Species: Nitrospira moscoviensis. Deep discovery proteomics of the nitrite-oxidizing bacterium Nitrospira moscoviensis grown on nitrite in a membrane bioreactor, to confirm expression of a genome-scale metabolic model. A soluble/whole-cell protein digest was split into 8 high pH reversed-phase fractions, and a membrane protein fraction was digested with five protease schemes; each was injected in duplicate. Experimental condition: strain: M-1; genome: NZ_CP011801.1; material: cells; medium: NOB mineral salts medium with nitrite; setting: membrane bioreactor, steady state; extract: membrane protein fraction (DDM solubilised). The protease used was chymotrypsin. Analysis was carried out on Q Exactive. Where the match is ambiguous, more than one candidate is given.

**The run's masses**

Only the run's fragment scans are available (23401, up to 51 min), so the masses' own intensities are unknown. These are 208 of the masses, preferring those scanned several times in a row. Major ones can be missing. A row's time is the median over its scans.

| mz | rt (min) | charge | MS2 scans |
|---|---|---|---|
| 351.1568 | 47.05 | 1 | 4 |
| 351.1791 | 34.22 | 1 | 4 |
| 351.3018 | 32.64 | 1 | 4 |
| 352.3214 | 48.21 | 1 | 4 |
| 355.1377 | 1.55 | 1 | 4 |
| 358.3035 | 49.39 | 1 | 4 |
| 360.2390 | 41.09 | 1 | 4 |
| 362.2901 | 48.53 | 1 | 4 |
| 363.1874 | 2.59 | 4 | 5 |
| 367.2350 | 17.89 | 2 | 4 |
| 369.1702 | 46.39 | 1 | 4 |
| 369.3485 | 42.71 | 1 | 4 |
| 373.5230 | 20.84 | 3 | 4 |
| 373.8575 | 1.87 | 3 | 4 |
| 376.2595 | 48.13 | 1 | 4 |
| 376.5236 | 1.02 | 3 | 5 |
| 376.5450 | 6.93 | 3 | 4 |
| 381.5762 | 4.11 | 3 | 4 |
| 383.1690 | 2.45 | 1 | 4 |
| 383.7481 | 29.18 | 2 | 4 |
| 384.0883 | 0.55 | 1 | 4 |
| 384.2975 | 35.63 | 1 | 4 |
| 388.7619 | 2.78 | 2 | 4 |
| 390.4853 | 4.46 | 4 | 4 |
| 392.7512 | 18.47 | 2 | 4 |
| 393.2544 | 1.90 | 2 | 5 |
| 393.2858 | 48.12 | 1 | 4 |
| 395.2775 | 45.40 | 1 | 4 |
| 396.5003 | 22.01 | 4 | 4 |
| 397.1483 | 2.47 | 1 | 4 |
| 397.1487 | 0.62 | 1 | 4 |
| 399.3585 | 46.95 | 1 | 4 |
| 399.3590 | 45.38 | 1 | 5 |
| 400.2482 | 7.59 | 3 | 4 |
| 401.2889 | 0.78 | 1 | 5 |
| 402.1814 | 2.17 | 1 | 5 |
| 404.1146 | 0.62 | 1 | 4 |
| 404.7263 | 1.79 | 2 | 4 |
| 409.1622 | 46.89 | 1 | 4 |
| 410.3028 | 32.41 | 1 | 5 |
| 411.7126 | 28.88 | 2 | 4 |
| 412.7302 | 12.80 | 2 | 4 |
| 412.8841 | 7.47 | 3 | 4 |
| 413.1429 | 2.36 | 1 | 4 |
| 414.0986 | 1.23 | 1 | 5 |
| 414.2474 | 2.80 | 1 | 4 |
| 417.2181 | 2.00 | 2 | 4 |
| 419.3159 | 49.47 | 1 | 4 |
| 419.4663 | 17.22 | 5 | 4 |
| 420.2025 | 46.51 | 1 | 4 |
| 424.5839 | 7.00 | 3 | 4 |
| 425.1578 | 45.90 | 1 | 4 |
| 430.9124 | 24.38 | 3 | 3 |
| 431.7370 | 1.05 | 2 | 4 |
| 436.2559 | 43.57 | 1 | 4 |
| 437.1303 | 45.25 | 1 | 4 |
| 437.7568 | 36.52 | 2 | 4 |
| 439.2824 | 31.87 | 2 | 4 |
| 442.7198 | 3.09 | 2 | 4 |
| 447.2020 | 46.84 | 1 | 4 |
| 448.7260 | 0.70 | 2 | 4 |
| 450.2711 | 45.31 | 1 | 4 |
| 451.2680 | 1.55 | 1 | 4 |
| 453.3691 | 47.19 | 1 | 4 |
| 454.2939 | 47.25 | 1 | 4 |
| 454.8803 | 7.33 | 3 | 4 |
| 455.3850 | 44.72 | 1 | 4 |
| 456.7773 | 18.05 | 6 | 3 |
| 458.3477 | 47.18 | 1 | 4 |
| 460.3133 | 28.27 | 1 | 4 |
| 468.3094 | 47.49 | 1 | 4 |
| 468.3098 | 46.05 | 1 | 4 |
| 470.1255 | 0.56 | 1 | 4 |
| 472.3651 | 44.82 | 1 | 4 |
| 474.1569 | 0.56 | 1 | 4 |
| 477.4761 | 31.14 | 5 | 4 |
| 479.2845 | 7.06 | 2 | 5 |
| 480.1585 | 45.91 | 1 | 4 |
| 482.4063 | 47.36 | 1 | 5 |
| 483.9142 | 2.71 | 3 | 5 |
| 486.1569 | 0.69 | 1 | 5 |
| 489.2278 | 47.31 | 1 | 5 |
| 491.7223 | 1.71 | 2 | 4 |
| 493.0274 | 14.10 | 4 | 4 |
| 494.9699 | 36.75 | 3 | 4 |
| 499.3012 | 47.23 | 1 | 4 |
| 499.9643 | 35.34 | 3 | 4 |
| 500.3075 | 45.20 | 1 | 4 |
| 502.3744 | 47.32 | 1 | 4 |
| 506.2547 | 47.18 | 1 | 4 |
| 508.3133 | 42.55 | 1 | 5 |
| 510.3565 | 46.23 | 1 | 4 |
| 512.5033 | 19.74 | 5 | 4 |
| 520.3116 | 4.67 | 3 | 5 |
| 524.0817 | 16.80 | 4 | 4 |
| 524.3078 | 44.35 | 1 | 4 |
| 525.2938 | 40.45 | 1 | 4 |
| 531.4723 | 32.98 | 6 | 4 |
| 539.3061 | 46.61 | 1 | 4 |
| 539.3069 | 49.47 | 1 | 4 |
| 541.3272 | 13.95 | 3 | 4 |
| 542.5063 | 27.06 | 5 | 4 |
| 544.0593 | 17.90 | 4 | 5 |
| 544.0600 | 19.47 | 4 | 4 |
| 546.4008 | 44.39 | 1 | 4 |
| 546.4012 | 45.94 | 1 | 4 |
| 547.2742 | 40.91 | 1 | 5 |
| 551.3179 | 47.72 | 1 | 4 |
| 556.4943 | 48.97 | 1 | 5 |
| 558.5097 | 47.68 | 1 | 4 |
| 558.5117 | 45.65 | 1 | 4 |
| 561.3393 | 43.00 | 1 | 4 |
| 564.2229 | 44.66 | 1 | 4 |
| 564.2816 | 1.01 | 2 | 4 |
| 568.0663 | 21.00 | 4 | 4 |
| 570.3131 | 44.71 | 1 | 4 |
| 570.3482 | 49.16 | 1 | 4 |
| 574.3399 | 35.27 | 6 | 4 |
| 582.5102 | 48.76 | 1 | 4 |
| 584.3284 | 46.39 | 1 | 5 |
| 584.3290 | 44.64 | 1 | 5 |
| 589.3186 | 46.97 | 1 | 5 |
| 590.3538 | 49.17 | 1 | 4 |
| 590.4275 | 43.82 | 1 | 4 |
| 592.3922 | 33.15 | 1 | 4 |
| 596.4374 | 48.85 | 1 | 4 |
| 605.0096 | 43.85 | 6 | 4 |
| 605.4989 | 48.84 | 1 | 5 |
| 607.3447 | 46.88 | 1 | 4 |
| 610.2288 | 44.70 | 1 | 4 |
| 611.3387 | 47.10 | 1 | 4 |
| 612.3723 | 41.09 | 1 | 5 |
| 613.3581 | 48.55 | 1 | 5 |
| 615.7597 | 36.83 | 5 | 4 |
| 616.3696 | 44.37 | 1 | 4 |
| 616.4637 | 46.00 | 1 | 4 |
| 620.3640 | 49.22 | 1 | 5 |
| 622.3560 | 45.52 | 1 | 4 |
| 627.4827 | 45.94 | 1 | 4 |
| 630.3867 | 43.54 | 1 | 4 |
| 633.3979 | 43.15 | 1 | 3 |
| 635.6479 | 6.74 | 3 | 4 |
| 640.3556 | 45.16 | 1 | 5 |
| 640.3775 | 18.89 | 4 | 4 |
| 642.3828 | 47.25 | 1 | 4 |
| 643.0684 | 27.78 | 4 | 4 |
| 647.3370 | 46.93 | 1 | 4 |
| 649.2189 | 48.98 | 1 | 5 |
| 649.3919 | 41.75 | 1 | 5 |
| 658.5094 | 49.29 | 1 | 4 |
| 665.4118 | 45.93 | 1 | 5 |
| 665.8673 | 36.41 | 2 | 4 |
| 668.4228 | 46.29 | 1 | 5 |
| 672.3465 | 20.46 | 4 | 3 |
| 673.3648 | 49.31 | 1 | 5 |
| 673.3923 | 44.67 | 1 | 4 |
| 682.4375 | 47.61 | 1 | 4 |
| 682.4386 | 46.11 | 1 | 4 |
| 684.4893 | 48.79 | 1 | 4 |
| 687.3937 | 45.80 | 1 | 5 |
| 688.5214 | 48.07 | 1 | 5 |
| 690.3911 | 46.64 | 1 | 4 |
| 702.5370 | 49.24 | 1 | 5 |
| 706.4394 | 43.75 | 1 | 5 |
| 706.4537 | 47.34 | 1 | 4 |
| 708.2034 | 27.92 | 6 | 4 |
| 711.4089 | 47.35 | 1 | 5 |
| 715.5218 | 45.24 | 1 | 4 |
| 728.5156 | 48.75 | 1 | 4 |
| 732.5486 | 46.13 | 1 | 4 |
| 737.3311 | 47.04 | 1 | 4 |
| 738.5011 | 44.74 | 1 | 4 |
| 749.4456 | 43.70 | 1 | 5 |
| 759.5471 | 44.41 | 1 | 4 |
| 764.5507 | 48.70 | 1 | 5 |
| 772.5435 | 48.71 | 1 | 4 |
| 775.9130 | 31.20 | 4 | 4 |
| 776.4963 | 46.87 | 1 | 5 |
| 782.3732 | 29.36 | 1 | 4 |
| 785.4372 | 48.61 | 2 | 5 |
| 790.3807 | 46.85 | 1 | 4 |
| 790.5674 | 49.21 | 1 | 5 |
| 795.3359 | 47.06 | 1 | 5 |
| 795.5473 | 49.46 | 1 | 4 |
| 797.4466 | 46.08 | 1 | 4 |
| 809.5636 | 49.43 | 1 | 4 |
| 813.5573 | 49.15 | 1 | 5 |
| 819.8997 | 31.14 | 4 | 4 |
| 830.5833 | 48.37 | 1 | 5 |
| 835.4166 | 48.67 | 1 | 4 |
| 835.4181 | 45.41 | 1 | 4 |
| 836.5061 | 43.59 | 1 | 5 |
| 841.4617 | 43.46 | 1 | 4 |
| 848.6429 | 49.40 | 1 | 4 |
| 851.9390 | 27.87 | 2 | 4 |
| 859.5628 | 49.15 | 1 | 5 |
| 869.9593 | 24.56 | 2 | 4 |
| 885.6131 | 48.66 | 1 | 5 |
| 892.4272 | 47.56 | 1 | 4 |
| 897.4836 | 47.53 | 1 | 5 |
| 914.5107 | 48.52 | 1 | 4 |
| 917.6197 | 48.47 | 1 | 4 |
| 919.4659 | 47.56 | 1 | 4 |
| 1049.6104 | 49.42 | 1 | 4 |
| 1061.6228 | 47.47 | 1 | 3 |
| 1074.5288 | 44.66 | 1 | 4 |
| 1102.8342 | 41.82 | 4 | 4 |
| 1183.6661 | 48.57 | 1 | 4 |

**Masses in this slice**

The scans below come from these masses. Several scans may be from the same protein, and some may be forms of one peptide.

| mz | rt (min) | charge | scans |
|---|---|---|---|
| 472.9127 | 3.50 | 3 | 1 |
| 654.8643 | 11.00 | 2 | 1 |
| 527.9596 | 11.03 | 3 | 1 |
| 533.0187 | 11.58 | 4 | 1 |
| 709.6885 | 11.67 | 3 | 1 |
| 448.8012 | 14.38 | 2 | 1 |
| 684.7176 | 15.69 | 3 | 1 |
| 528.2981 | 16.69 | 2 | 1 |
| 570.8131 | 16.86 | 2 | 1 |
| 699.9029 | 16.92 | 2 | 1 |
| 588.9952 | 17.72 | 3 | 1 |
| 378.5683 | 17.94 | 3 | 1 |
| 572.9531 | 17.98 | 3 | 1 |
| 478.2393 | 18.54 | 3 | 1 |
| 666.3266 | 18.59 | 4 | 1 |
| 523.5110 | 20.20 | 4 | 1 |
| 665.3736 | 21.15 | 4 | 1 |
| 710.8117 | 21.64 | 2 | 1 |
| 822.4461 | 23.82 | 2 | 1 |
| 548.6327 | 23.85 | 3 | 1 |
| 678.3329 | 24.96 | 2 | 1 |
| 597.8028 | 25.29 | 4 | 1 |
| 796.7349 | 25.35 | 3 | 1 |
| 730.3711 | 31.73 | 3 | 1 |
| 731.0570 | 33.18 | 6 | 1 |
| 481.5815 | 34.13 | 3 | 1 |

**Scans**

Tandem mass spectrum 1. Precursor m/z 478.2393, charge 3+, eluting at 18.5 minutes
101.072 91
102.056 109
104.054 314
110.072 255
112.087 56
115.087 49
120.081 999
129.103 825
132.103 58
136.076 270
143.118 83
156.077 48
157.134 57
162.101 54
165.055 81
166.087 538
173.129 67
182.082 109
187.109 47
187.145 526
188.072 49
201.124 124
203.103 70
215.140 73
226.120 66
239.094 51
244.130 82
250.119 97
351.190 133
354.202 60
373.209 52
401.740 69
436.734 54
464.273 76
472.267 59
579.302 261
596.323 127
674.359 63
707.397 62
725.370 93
Top hit: RGHLDKISDNMF
Probability: 0.90
From: Aconitate hydratase A (acnA, A0A0K2G845)
Fragment assignments: Imm-M at 104.05, Imm-H at 110.07, Imm-R-NH3 at 112.09, Imm-F at 120.08, y1 at 166.09, IS-CO internal at 173.13, IS internal at 201.12, DK internal at 244.13, b3 at 351.19, b6²⁺ at 354.20, b7-H2O²⁺ at 401.74, b4 at 464.27, b5 at 579.30, b6 at 707.40

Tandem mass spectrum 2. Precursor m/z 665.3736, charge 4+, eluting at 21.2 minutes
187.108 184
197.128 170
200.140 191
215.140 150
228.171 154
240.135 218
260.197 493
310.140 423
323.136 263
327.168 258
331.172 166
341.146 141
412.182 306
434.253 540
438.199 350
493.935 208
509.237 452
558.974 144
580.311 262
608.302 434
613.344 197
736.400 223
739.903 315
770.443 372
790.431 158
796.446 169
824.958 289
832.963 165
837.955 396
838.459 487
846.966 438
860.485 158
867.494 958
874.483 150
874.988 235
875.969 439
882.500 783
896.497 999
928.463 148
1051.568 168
Top hit: SSRPGKGVNVQRPDLTVPPDQAVKL
Probability: 0.90
From: Putative dihem cytochrome c (NITMOv2_0741, A0A0K2G990)
Fragment assignments: VP internal at 197.13, LT internal at 215.14, VK internal at 228.17, y2 at 260.20, PPD internal at 310.14, b7-NH3²⁺ at 327.17, b3 at 331.17, PDQ internal at 341.15, PDQA internal at 412.18, y8²⁺ at 434.25, PPDQ internal at 438.20, PPDQA internal at 509.24, PPDQAV internal at 608.30, b6 at 613.34, b14²⁺ at 739.90, y7 at 770.44, b15²⁺ at 796.45, b16-H2O²⁺ at 837.96, b16-NH3²⁺ at 838.46, b16²⁺ at 846.97, y8 at 867.49, b17²⁺ at 896.50

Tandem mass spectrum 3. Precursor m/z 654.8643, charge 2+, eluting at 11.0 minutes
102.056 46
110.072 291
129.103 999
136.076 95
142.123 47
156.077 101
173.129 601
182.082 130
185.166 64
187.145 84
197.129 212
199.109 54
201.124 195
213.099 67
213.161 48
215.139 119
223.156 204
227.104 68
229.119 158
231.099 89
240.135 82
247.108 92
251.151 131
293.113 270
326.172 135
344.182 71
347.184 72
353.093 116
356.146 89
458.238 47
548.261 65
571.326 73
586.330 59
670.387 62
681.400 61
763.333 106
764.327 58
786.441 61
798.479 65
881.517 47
Top hit: TVKGGTNKIVEY
Probability: 0.75
From: Aconitate hydratase A (acnA, A0A0K2G845), if the peptide is right
Fragment assignments: Imm-E at 102.06, Imm-Y at 136.08, a2 at 173.13, y1 at 182.08, b2 at 201.12, y2-H2O at 293.11, b8 at 786.44, b9-H2O at 881.52

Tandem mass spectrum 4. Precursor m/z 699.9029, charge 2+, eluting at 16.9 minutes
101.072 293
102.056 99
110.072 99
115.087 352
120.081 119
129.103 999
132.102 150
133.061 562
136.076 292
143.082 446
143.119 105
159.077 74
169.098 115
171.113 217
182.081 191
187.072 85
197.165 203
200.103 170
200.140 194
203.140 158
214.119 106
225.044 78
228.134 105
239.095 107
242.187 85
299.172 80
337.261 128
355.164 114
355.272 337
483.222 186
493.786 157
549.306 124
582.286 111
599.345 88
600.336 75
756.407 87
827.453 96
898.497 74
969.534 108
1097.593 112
Top hit: AAAKKELDAAQVAL
Probability: 0.99
From: Putative dihem cytochrome c (NITMOv2_0741, A0A0K2G990)
Fragment assignments: Imm-Q at 101.07, Imm-E at 102.06, a2 at 115.09, y1 at 132.10, b2 at 143.08, y2 at 203.14, b3 at 214.12, AQV internal at 299.17, b11²⁺ at 549.31, b6 at 599.35, b8 at 827.45, b9 at 898.50, b10 at 969.53, b11 at 1097.59

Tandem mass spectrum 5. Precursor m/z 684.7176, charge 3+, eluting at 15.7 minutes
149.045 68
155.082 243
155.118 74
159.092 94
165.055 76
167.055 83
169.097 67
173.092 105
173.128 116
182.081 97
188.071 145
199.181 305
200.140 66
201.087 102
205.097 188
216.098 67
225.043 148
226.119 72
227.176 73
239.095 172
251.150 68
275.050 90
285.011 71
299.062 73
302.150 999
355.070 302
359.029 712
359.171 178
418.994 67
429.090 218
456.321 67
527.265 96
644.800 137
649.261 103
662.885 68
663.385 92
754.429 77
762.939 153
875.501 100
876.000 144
Top hit: LIKTKGKTTTDHISPAGPW isolated at M+1
Probability: 0.90
From: Aconitate hydratase A (acnA, A0A0K2G845)
Fragment assignments: Imm-W at 159.09, a2 at 199.18, y1 at 205.10, PAG internal at 226.12, b2 at 227.18, y2 at 302.15, y3 at 359.17, b4 at 456.32, y5 at 527.27, b12²⁺ at 662.89, b12²⁺ 13C at 663.39, b14-NH3²⁺ at 754.43, b14²⁺ at 762.94, b17²⁺ at 875.50, b17²⁺ 13C at 876.00

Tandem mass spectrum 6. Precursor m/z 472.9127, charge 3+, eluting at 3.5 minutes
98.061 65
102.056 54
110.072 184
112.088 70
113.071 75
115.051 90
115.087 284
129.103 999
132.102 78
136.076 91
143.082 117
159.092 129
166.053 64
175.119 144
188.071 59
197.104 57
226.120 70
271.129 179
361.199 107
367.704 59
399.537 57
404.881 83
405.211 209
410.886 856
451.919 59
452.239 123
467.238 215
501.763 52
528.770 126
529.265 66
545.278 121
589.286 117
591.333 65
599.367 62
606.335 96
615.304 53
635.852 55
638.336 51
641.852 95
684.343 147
Top hit: GGGRSGAGGKRDRW
Probability: 0.90
From: Putative RNA-binding protein RbpF (rbpF, A0A0K2GHG7)
Fragment assignments: Imm-R-NH3 at 112.09, b2 at 115.05, Imm-W at 159.09, y2 at 361.20, p-NH3³⁺ at 467.24, y9²⁺ at 501.76, b12²⁺ at 528.77, y10²⁺ at 545.28, y4-NH3 at 615.30

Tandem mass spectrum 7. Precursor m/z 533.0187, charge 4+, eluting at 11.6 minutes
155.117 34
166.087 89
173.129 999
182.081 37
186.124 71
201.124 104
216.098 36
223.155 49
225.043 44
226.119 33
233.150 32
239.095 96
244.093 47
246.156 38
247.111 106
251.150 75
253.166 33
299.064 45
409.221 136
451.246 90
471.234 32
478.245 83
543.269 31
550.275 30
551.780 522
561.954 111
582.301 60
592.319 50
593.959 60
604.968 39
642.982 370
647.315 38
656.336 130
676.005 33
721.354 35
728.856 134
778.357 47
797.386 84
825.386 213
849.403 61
Top hit: TVNEARPQEPRAGGGGGGRGGF isolated at M+2
Probability: 0.90
From: Putative RNA-binding protein RbpF (rbpF, A0A0K2GHG7)
Fragment assignments: y1 at 166.09, a2 at 173.13, b2 at 201.12, NE-CO internal at 216.10, PQ internal at 226.12, NE internal at 244.09, NEAR internal at 471.23, y13-NH3²⁺ at 543.27, y6 at 550.28, y13²⁺ at 551.78, y18³⁺ at 561.95, y19³⁺ at 604.97, y20³⁺ at 642.98, y21³⁺ at 676.01, y16²⁺ at 728.86, y10 at 778.36, y11 at 849.40

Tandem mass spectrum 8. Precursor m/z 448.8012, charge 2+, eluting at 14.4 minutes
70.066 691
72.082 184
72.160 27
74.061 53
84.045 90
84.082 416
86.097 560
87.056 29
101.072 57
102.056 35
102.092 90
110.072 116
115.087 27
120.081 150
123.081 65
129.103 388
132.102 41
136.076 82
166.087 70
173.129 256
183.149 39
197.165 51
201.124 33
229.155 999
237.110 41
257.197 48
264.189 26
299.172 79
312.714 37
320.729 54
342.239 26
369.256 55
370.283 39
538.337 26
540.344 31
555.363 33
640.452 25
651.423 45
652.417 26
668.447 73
Top hit: KKQGILPL
Probability: 0.99
From: Aconitate hydratase A (acnA, A0A0K2G845)
Fragment assignments: Imm-P at 70.07, Imm-Q-NH3 at 84.05, Imm-K-NH3 at 84.08, Imm-L/I at 86.10, Imm-Q at 101.07, y1 at 132.10, y2 at 229.16, b2 at 257.20, QGI internal at 299.17, y3 at 342.24, b5-NH3 at 538.34, b5 at 555.36, a6 at 640.45, b6-NH3 at 651.42, b6 at 668.45

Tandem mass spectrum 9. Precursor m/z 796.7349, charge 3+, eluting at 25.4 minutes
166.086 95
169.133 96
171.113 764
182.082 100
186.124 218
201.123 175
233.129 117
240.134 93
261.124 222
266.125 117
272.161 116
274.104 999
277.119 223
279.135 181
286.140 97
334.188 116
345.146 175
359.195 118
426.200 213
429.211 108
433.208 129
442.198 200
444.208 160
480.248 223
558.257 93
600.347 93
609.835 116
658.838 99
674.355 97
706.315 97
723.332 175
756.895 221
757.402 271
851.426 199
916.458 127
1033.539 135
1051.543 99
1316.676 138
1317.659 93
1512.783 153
Top hit: AVTGDLGFDPVHQTVKGADGKEF
Probability: 0.99
From: Aconitate hydratase A (acnA, A0A0K2G845)
Fragment assignments: y1 at 166.09, b2 at 171.11, KG internal at 186.12, VT internal at 201.12, HQ internal at 266.13, b3 at 272.16, TGD internal at 274.10, y2-H2O at 277.12, GDL internal at 286.14, PVH internal at 334.19, b5-H2O at 426.20, DLGF internal at 433.21, b5 at 444.21, y4 at 480.25, y12²⁺ at 658.84, y7 at 723.33, y14²⁺ at 756.90, y14²⁺ 13C at 757.40, y8 at 851.43, y17²⁺ at 916.46, y10-H2O at 1033.54, y10 at 1051.54, y12 at 1316.68, y14 at 1512.78

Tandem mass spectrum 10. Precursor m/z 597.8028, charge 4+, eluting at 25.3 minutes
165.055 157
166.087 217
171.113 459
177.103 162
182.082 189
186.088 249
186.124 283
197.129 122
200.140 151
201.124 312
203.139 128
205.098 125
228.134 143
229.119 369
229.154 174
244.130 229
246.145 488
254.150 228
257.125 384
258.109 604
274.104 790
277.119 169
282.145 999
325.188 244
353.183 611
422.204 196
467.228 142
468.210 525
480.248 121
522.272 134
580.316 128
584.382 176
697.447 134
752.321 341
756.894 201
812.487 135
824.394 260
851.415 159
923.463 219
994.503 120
The same neutral mass as scan 9, in a different charge state and at about the same time. Recurring here: scan 9's b2, y1, y4, y8 and y14²⁺.
Top hit: AVTGDLGFDPVHQTVKGADGKEF
Probability: 0.60
From: Aconitate hydratase A (acnA, A0A0K2G845), if the peptide is right
Fragment assignments: y1 at 166.09, b2 at 171.11, b3-H2O at 254.15, y2-H2O at 277.12, y4 at 480.25, y14²⁺ at 756.89, y8 at 851.42

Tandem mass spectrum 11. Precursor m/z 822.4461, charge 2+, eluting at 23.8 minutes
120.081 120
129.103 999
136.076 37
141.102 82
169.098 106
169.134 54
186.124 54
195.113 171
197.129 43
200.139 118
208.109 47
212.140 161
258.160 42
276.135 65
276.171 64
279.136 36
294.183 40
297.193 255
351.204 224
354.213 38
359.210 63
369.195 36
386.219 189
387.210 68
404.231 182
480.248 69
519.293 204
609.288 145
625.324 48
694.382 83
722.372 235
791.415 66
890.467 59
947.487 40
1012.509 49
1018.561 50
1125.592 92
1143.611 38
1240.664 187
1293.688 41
Top hit: KFQPPVGEELPAKGF
Probability: 0.99
From: Aconitate hydratase A (acnA, A0A0K2G845)
Fragment assignments: Imm-F at 120.08, b2-H2O at 258.16, b2 at 276.17, PPV internal at 294.18, PAK internal at 297.19, y3 at 351.20, PAKG internal at 354.21, b3-H2O at 386.22, b3 at 404.23, PPVGE internal at 480.25, y5 at 519.29, PPVGEE internal at 609.29, PVGEEL internal at 625.32, y8 at 890.47, y9 at 947.49, b9 at 1012.51, b10 at 1125.59, y11 at 1143.61, y12 at 1240.66, b12 at 1293.69

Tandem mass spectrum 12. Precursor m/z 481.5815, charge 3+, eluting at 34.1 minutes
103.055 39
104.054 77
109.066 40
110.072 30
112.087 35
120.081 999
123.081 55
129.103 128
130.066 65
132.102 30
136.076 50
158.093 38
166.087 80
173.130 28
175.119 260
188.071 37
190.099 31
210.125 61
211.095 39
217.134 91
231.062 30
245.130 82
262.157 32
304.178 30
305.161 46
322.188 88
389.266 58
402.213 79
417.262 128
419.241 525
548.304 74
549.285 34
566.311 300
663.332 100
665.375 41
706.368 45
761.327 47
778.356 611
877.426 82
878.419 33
Top hit: RFLMDDVFPFR
Probability: 0.99
From: Uncharacterized protein (NITMOv2_2998, A0A0K2GEN2)
Fragment assignments: Imm-M at 104.05, Imm-R-NH3 at 112.09, Imm-F at 120.08, y1-NH3 at 158.09, y1 at 175.12, y3²⁺ at 210.13, FP-CO internal at 217.13, DD internal at 231.06, FP internal at 245.13, b2 at 304.18, y2-NH3 at 305.16, y2 at 322.19, a3 at 389.27, y3-NH3 at 402.21, b3 at 417.26, y3 at 419.24, b4 at 548.30, y4-NH3 at 549.29, y4 at 566.31, b5 at 663.33, y5 at 665.38, b6-NH3 at 761.33, b6 at 778.36, b7 at 877.43

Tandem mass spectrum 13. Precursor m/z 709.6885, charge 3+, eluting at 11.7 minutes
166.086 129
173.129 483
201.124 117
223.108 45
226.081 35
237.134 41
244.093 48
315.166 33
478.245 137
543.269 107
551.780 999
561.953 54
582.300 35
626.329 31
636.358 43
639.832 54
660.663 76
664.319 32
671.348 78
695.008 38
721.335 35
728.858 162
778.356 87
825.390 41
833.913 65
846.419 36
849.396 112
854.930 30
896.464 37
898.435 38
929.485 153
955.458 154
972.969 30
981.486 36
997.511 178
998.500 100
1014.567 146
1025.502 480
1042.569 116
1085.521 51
Top hit: TVNEARPQEPRAGGGGGGRGGF
Probability: 0.99
From: Putative RNA-binding protein RbpF (rbpF, A0A0K2GHG7)
Fragment assignments: y1 at 166.09, a2 at 173.13, b2 at 201.12, y2 at 223.11, NE-H2O internal at 226.08, NE internal at 244.09, b3 at 315.17, y13-NH3²⁺ at 543.27, y13²⁺ at 551.78, b11²⁺ at 639.83, y8 at 664.32, b6 at 671.35, y9 at 721.34, y16²⁺ at 728.86, y10 at 778.36, y18-NH3²⁺ at 833.91, b18²⁺ at 846.42, y11 at 849.40, b8 at 896.46, y19-NH3²⁺ at 898.44, y20-NH3²⁺ at 955.46, b21-NH3²⁺ at 972.97, b21²⁺ at 981.49, a9 at 997.51, b9 at 1025.50, y13-NH3 at 1085.52

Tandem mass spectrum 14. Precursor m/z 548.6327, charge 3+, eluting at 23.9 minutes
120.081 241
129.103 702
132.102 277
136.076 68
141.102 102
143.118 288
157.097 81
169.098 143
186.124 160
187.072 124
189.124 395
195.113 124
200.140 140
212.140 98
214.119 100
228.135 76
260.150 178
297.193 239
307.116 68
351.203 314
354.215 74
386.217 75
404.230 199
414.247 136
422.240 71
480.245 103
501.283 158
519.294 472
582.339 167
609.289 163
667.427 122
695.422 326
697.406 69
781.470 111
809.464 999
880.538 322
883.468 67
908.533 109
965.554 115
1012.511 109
Same neutral mass as scan 11, at another charge and at about the same time. The peaks in common include scan 11's b3, b9, y3 and y5.
Top hit: KFQPPVGEELPAKGF
Probability: 0.99
From: Aconitate hydratase A (acnA, A0A0K2G845)
Fragment assignments: Imm-F at 120.08, y5²⁺ at 260.15, PAK internal at 297.19, y3 at 351.20, PAKG internal at 354.22, b3-H2O at 386.22, b3 at 404.23, y4 at 422.24, PPVGE internal at 480.25, b4 at 501.28, y5 at 519.29, PPVGEE internal at 609.29, b6 at 697.41, b8 at 883.47, b9 at 1012.51
Probable co-eluting peptide: SGIRPAINVGL (2+, m/z 548.83): y1 at 132.10, y2 at 189.12, b4 at 414.25, b6 at 582.34, b7 at 695.42, b8 at 809.46, b9 at 908.53, b10 at 965.55

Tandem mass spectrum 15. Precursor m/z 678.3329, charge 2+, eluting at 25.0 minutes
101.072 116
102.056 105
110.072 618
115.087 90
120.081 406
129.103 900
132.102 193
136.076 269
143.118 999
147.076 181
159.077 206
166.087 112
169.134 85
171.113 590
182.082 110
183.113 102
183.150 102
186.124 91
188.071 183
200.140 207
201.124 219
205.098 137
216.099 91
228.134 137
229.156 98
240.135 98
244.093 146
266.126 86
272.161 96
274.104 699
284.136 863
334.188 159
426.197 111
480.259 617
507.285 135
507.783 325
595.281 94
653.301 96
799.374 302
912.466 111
Against scan 9, this peptide measures about 1032.53 Da lighter. Shared peaks include that scan's b2 and b3. Moved by the same mass: scan 9's y12 to 284.14 (y2 here), y14 to 480.26 (y4 here).
Top hit: AVTGDLGFDPVHQ
Probability: 0.99
From: Aconitate hydratase A (acnA, A0A0K2G845)
Fragment assignments: Imm-Q at 101.07, Imm-H at 110.07, Imm-F at 120.08, a2 at 143.12, y1 at 147.08, TG internal at 159.08, b2 at 171.11, VT-H2O internal at 183.11, VT internal at 201.12, GF internal at 205.10, y2-H2O at 266.13, b3 at 272.16, TGD internal at 274.10, y2 at 284.14, PVH internal at 334.19, b5-H2O at 426.20, y4 at 480.26, y5 at 595.28, y7 at 799.37, y8 at 912.47

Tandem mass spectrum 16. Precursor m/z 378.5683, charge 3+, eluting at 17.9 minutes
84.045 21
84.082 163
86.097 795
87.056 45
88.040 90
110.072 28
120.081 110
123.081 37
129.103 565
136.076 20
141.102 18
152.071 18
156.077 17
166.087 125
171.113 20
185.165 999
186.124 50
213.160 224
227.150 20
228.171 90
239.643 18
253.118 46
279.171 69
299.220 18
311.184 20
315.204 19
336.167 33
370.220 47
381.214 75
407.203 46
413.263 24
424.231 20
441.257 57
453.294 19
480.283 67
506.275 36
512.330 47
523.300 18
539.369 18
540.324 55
Top hit: NVRAVIVKSF isolated at M+1
Probability: 0.99
From: Aconitate hydratase A (acnA, A0A0K2G845)
Fragment assignments: Imm-K-NH3 at 84.08, Imm-L/I at 86.10, a1 at 87.06, Imm-F at 120.08, y1 at 166.09, a2 at 186.12, y2 at 253.12, VKS internal at 315.20, b3 at 370.22, y3 at 381.21, a4 at 413.26, b4-NH3 at 424.23, b4 at 441.26, y4 at 480.28, a5 at 512.33, b5-NH3 at 523.30, b5 at 540.32

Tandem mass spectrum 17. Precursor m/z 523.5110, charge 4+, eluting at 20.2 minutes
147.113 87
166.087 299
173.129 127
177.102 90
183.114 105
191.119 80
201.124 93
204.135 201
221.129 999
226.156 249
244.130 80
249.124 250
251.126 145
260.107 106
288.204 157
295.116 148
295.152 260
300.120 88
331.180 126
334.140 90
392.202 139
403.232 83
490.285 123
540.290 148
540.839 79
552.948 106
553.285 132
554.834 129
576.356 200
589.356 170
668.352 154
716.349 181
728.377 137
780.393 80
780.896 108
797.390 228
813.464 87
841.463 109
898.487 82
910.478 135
Top hit: TFADPKDYDKIEQHDRL
Probability: 0.99
From: Aconitate hydratase A (acnA, A0A0K2G845)
Fragment assignments: a2 at 221.13, b2 at 249.12, y2 at 288.20, FAD internal at 334.14, y3 at 403.23, y4 at 540.29, y13³⁺ at 552.95, y13³⁺ 13C at 553.29, y5 at 668.35, y11²⁺ at 716.35, y12²⁺ at 780.39, y12²⁺ 13C at 780.90, y6 at 797.39, y7 at 910.48

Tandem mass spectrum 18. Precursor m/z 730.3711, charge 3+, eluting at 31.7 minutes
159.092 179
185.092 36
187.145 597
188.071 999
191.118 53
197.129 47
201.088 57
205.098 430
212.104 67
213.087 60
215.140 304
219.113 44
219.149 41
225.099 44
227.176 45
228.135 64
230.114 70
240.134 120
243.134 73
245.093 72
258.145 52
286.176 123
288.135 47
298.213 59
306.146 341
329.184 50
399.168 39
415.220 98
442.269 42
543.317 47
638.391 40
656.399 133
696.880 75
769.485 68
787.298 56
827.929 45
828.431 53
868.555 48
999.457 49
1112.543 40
Top hit: TLAEKILVSHADNFDTQTW
Probability: 0.99
From: Aconitate hydratase A (acnA, A0A0K2G845)
Fragment assignments: Imm-W at 159.09, a2 at 187.15, b2-H2O at 197.13, AE internal at 201.09, y1 at 205.10, TQ-H2O internal at 212.10, b2 at 215.14, SH internal at 225.10, IL internal at 227.18, TQ internal at 230.11, EK-H2O internal at 240.13, EK internal at 258.15, b3 at 286.18, y2-H2O at 288.14, y2 at 306.15, AEK internal at 329.18, b4 at 415.22, LAEK internal at 442.27, b5 at 543.32, b6-H2O at 638.39, b6 at 656.40, b13²⁺ at 696.88, b7 at 769.49, b15²⁺ at 827.93, b15²⁺ 13C at 828.43, b8 at 868.56

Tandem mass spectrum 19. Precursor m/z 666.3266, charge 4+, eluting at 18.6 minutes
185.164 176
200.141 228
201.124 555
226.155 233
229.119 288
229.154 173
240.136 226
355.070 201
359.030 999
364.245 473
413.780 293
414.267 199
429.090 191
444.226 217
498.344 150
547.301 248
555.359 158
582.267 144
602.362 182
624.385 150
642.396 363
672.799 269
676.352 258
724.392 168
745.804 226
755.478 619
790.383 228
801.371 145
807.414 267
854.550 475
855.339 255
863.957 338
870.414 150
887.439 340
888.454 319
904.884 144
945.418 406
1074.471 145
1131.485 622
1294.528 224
Top hit: KAKGIGSIVVGDENYGEGSSREHAAM
Probability: 0.90
From: Aconitate hydratase A (acnA, A0A0K2G845)
Fragment assignments: b2 at 200.14, b5 at 498.34, b6 at 555.36, b7-H2O at 624.39, b7 at 642.40, b8 at 755.48, y7 at 801.37, b9 at 854.55, y16²⁺ at 855.34, y17²⁺ at 904.88, y9 at 945.42, y10 at 1074.47, y11 at 1131.49, y12 at 1294.53

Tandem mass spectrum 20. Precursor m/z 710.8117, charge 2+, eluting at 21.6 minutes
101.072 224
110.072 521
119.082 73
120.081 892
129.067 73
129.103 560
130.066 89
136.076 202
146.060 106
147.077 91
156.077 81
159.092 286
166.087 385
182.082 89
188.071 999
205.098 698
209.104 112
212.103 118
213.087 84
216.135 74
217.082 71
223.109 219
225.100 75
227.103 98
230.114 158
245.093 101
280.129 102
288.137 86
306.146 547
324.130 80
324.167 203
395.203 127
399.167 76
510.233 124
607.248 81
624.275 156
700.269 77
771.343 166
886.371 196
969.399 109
Top hit: VSHADNFDTQTW
Probability: 0.99
From: Aconitate hydratase A (acnA, A0A0K2G845)
Fragment assignments: Imm-Q at 101.07, Imm-H at 110.07, Imm-F at 120.08, Imm-W at 159.09, y1 at 205.10, HA internal at 209.10, TQ-H2O internal at 212.10, DT internal at 217.08, SH internal at 225.10, TQ internal at 230.11, y2-H2O at 288.14, y2 at 306.15, HAD internal at 324.13, b3 at 324.17, b4 at 395.20, b5 at 510.23, b6-NH3 at 607.25, b6 at 624.28, b7 at 771.34, b8 at 886.37, b9-H2O at 969.40

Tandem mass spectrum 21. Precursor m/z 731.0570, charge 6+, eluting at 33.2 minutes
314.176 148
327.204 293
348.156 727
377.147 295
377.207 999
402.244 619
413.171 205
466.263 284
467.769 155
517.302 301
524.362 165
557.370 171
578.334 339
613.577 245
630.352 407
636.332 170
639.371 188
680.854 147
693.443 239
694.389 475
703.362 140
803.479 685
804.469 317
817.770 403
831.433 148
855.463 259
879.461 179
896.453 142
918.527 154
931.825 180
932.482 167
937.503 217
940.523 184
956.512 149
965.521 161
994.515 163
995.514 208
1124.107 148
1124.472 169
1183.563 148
Top hit: not identified

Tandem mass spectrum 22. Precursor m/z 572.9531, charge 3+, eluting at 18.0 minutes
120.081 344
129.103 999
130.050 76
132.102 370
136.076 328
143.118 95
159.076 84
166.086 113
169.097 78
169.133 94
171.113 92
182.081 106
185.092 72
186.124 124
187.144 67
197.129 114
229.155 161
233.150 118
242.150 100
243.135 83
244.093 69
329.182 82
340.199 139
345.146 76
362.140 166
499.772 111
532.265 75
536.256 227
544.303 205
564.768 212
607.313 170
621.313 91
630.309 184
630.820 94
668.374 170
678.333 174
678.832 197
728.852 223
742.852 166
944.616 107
Top hit: NRNFPGRNDGINETL
Probability: 0.99
From: Aconitate hydratase A (acnA, A0A0K2G845)
Fragment assignments: Imm-F at 120.08, y1 at 132.10, y2 at 233.15, b4 at 532.27, b9²⁺ at 536.26, b10²⁺ at 564.77, b11²⁺ at 621.31, b12²⁺ at 678.33, b12²⁺ 13C at 678.83, b13²⁺ at 742.85

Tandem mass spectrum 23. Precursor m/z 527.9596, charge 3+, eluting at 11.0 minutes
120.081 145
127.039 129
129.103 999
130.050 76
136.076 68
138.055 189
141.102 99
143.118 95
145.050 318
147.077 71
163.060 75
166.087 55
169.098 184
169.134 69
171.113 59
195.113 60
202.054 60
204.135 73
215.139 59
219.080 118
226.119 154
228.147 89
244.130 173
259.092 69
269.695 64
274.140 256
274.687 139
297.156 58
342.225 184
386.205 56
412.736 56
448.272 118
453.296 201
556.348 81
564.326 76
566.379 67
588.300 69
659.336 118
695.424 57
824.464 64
Top hit: RAPKIEEVAADKPAS
Probability: 0.99
From: Putative dihem cytochrome c (NITMOv2_0741, A0A0K2G990)
Fragment assignments: b2 at 228.15, y3 at 274.14, b5-H2O²⁺ at 274.69, AADK internal at 386.21, b7²⁺ at 412.74, b4 at 453.30, b5 at 566.38, y6 at 588.30, y7 at 659.34, b6 at 695.42, b7 at 824.46

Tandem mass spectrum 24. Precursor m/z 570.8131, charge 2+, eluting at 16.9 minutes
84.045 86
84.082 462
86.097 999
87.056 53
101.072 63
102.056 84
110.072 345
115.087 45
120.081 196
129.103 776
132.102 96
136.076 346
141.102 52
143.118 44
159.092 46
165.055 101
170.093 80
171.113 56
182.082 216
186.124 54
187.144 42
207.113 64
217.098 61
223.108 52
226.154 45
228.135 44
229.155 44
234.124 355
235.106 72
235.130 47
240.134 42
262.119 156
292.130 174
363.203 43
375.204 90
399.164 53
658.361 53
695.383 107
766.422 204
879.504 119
Top hit: NFLASAARKY
Probability: 0.90
From: Aconitate hydratase A (acnA, A0A0K2G845)
Fragment assignments: Imm-K-NH3 at 84.08, Imm-L/I at 86.10, a1 at 87.06, Imm-F at 120.08, Imm-Y at 136.08, y1 at 182.08, a2 at 234.12, a2 13C at 235.13, b2 at 262.12, b3 at 375.20, y6 at 695.38, y7 at 766.42, y8 at 879.50

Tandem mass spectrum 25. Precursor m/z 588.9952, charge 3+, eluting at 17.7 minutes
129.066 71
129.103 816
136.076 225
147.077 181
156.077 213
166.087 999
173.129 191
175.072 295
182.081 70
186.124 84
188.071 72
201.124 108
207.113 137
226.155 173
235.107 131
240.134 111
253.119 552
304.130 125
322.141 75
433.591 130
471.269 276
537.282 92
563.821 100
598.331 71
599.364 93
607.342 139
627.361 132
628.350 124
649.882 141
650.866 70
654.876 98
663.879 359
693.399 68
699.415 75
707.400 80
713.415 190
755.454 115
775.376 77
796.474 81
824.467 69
Top hit: KRADGVKGKADSIVSSF
Probability: 0.99
From: Aconitate hydratase A (acnA, A0A0K2G845)
Fragment assignments: SS-CO internal at 147.08, y1 at 166.09, SI-CO internal at 173.13, SS internal at 175.07, KG internal at 186.12, SI internal at 201.12, y2-H2O at 235.11, y2 at 253.12, y3-H2O at 322.14, b4 at 471.27, b11²⁺ at 563.82, b12-H2O²⁺ at 598.33, a6 at 599.36, b12²⁺ at 607.34, b6 at 627.36, b13-H2O²⁺ at 654.88, b13²⁺ at 663.88, b14²⁺ at 713.42, b7 at 755.45

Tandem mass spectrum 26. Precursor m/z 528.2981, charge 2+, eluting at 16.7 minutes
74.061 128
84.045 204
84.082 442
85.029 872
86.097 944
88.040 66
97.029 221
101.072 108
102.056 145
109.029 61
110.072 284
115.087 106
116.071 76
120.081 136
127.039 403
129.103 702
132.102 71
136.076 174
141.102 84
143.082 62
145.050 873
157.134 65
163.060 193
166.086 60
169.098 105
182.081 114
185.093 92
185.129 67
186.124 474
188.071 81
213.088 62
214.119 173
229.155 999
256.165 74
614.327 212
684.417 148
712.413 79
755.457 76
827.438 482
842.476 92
Top hit: NVVRSGVDPL
Probability: 0.90
From: NADH-quinone oxidoreductase, membrane subunit M (nuoM, A0A0K2G7K9)
Fragment assignments: Imm-L/I at 86.10, Imm-D at 88.04, y1 at 132.10, a2 at 186.12, b2 at 214.12, y2 at 229.16, a7 at 684.42, b7 at 712.41, b8 at 827.44, y8 at 842.48

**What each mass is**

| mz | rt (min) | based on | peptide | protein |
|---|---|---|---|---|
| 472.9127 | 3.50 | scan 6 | GGGRSGAGGKRDRW | rbpF |
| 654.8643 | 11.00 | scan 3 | TVKGGTNKIVEY (uncertain) | acnA, if the peptide is right |
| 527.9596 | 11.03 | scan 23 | RAPKIEEVAADKPAS | Putative dihem cytochrome c (A0A0K2G990) |
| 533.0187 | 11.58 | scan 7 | TVNEARPQEPRAGGGGGGRGGF isolated at M+2 | rbpF |
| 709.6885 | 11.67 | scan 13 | TVNEARPQEPRAGGGGGGRGGF | rbpF |
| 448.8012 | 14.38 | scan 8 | KKQGILPL | acnA |
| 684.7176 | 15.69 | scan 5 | LIKTKGKTTTDHISPAGPW isolated at M+1 | acnA |
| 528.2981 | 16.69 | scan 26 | NVVRSGVDPL | nuoM |
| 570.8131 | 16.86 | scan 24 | NFLASAARKY | acnA |
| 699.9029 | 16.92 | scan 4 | AAAKKELDAAQVAL | Putative dihem cytochrome c (A0A0K2G990) |
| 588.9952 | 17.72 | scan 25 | KRADGVKGKADSIVSSF | acnA |
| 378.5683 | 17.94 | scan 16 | NVRAVIVKSF isolated at M+1 | acnA |
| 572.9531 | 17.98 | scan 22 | NRNFPGRNDGINETL | acnA |
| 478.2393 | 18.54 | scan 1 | RGHLDKISDNMF | acnA |
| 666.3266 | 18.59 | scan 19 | KAKGIGSIVVGDENYGEGSSREHAAM | acnA |
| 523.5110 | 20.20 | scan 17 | TFADPKDYDKIEQHDRL | acnA |
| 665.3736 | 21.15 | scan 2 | SSRPGKGVNVQRPDLTVPPDQAVKL | Putative dihem cytochrome c (A0A0K2G990) |
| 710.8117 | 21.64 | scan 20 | VSHADNFDTQTW | acnA |
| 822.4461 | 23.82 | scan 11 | KFQPPVGEELPAKGF | acnA |
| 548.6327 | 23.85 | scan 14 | KFQPPVGEELPAKGF | acnA |
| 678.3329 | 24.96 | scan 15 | AVTGDLGFDPVHQ | acnA |
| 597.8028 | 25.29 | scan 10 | AVTGDLGFDPVHQTVKGADGKEF (uncertain) | acnA, if the peptide is right |
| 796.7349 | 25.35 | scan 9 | AVTGDLGFDPVHQTVKGADGKEF | acnA |
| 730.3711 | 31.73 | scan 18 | TLAEKILVSHADNFDTQTW | acnA |
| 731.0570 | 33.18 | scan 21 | unassigned | - |
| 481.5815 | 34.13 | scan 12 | RFLMDDVFPFR | Uncharacterized protein (A0A0K2GEN2) |

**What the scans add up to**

- Scans 1, 5, 8, 9, 11, 14, 15, 16, 17, 18, 19, 20, 22, 24 and 25: 14 peptides of Aconitate hydratase A (acnA, A0A0K2G845). These scans cover residues 29-47, 117-126, 427-458, 471-508, 556-574, 578-589, 623-648, 654-663 and 672-696 of its 748 residues. Scans 3 and 10 may belong here too.
- Scans 2, 4 and 23: 3 peptides of Putative dihem cytochrome c (NITMOv2_0741, A0A0K2G990). These scans cover residues 198-211, 215-239 and 319-333 of its 333 residues.
- Scans 6, 7 and 13: 2 peptides of Putative RNA-binding protein RbpF (rbpF, A0A0K2GHG7). These scans cover residues 75-110 of its 110 residues.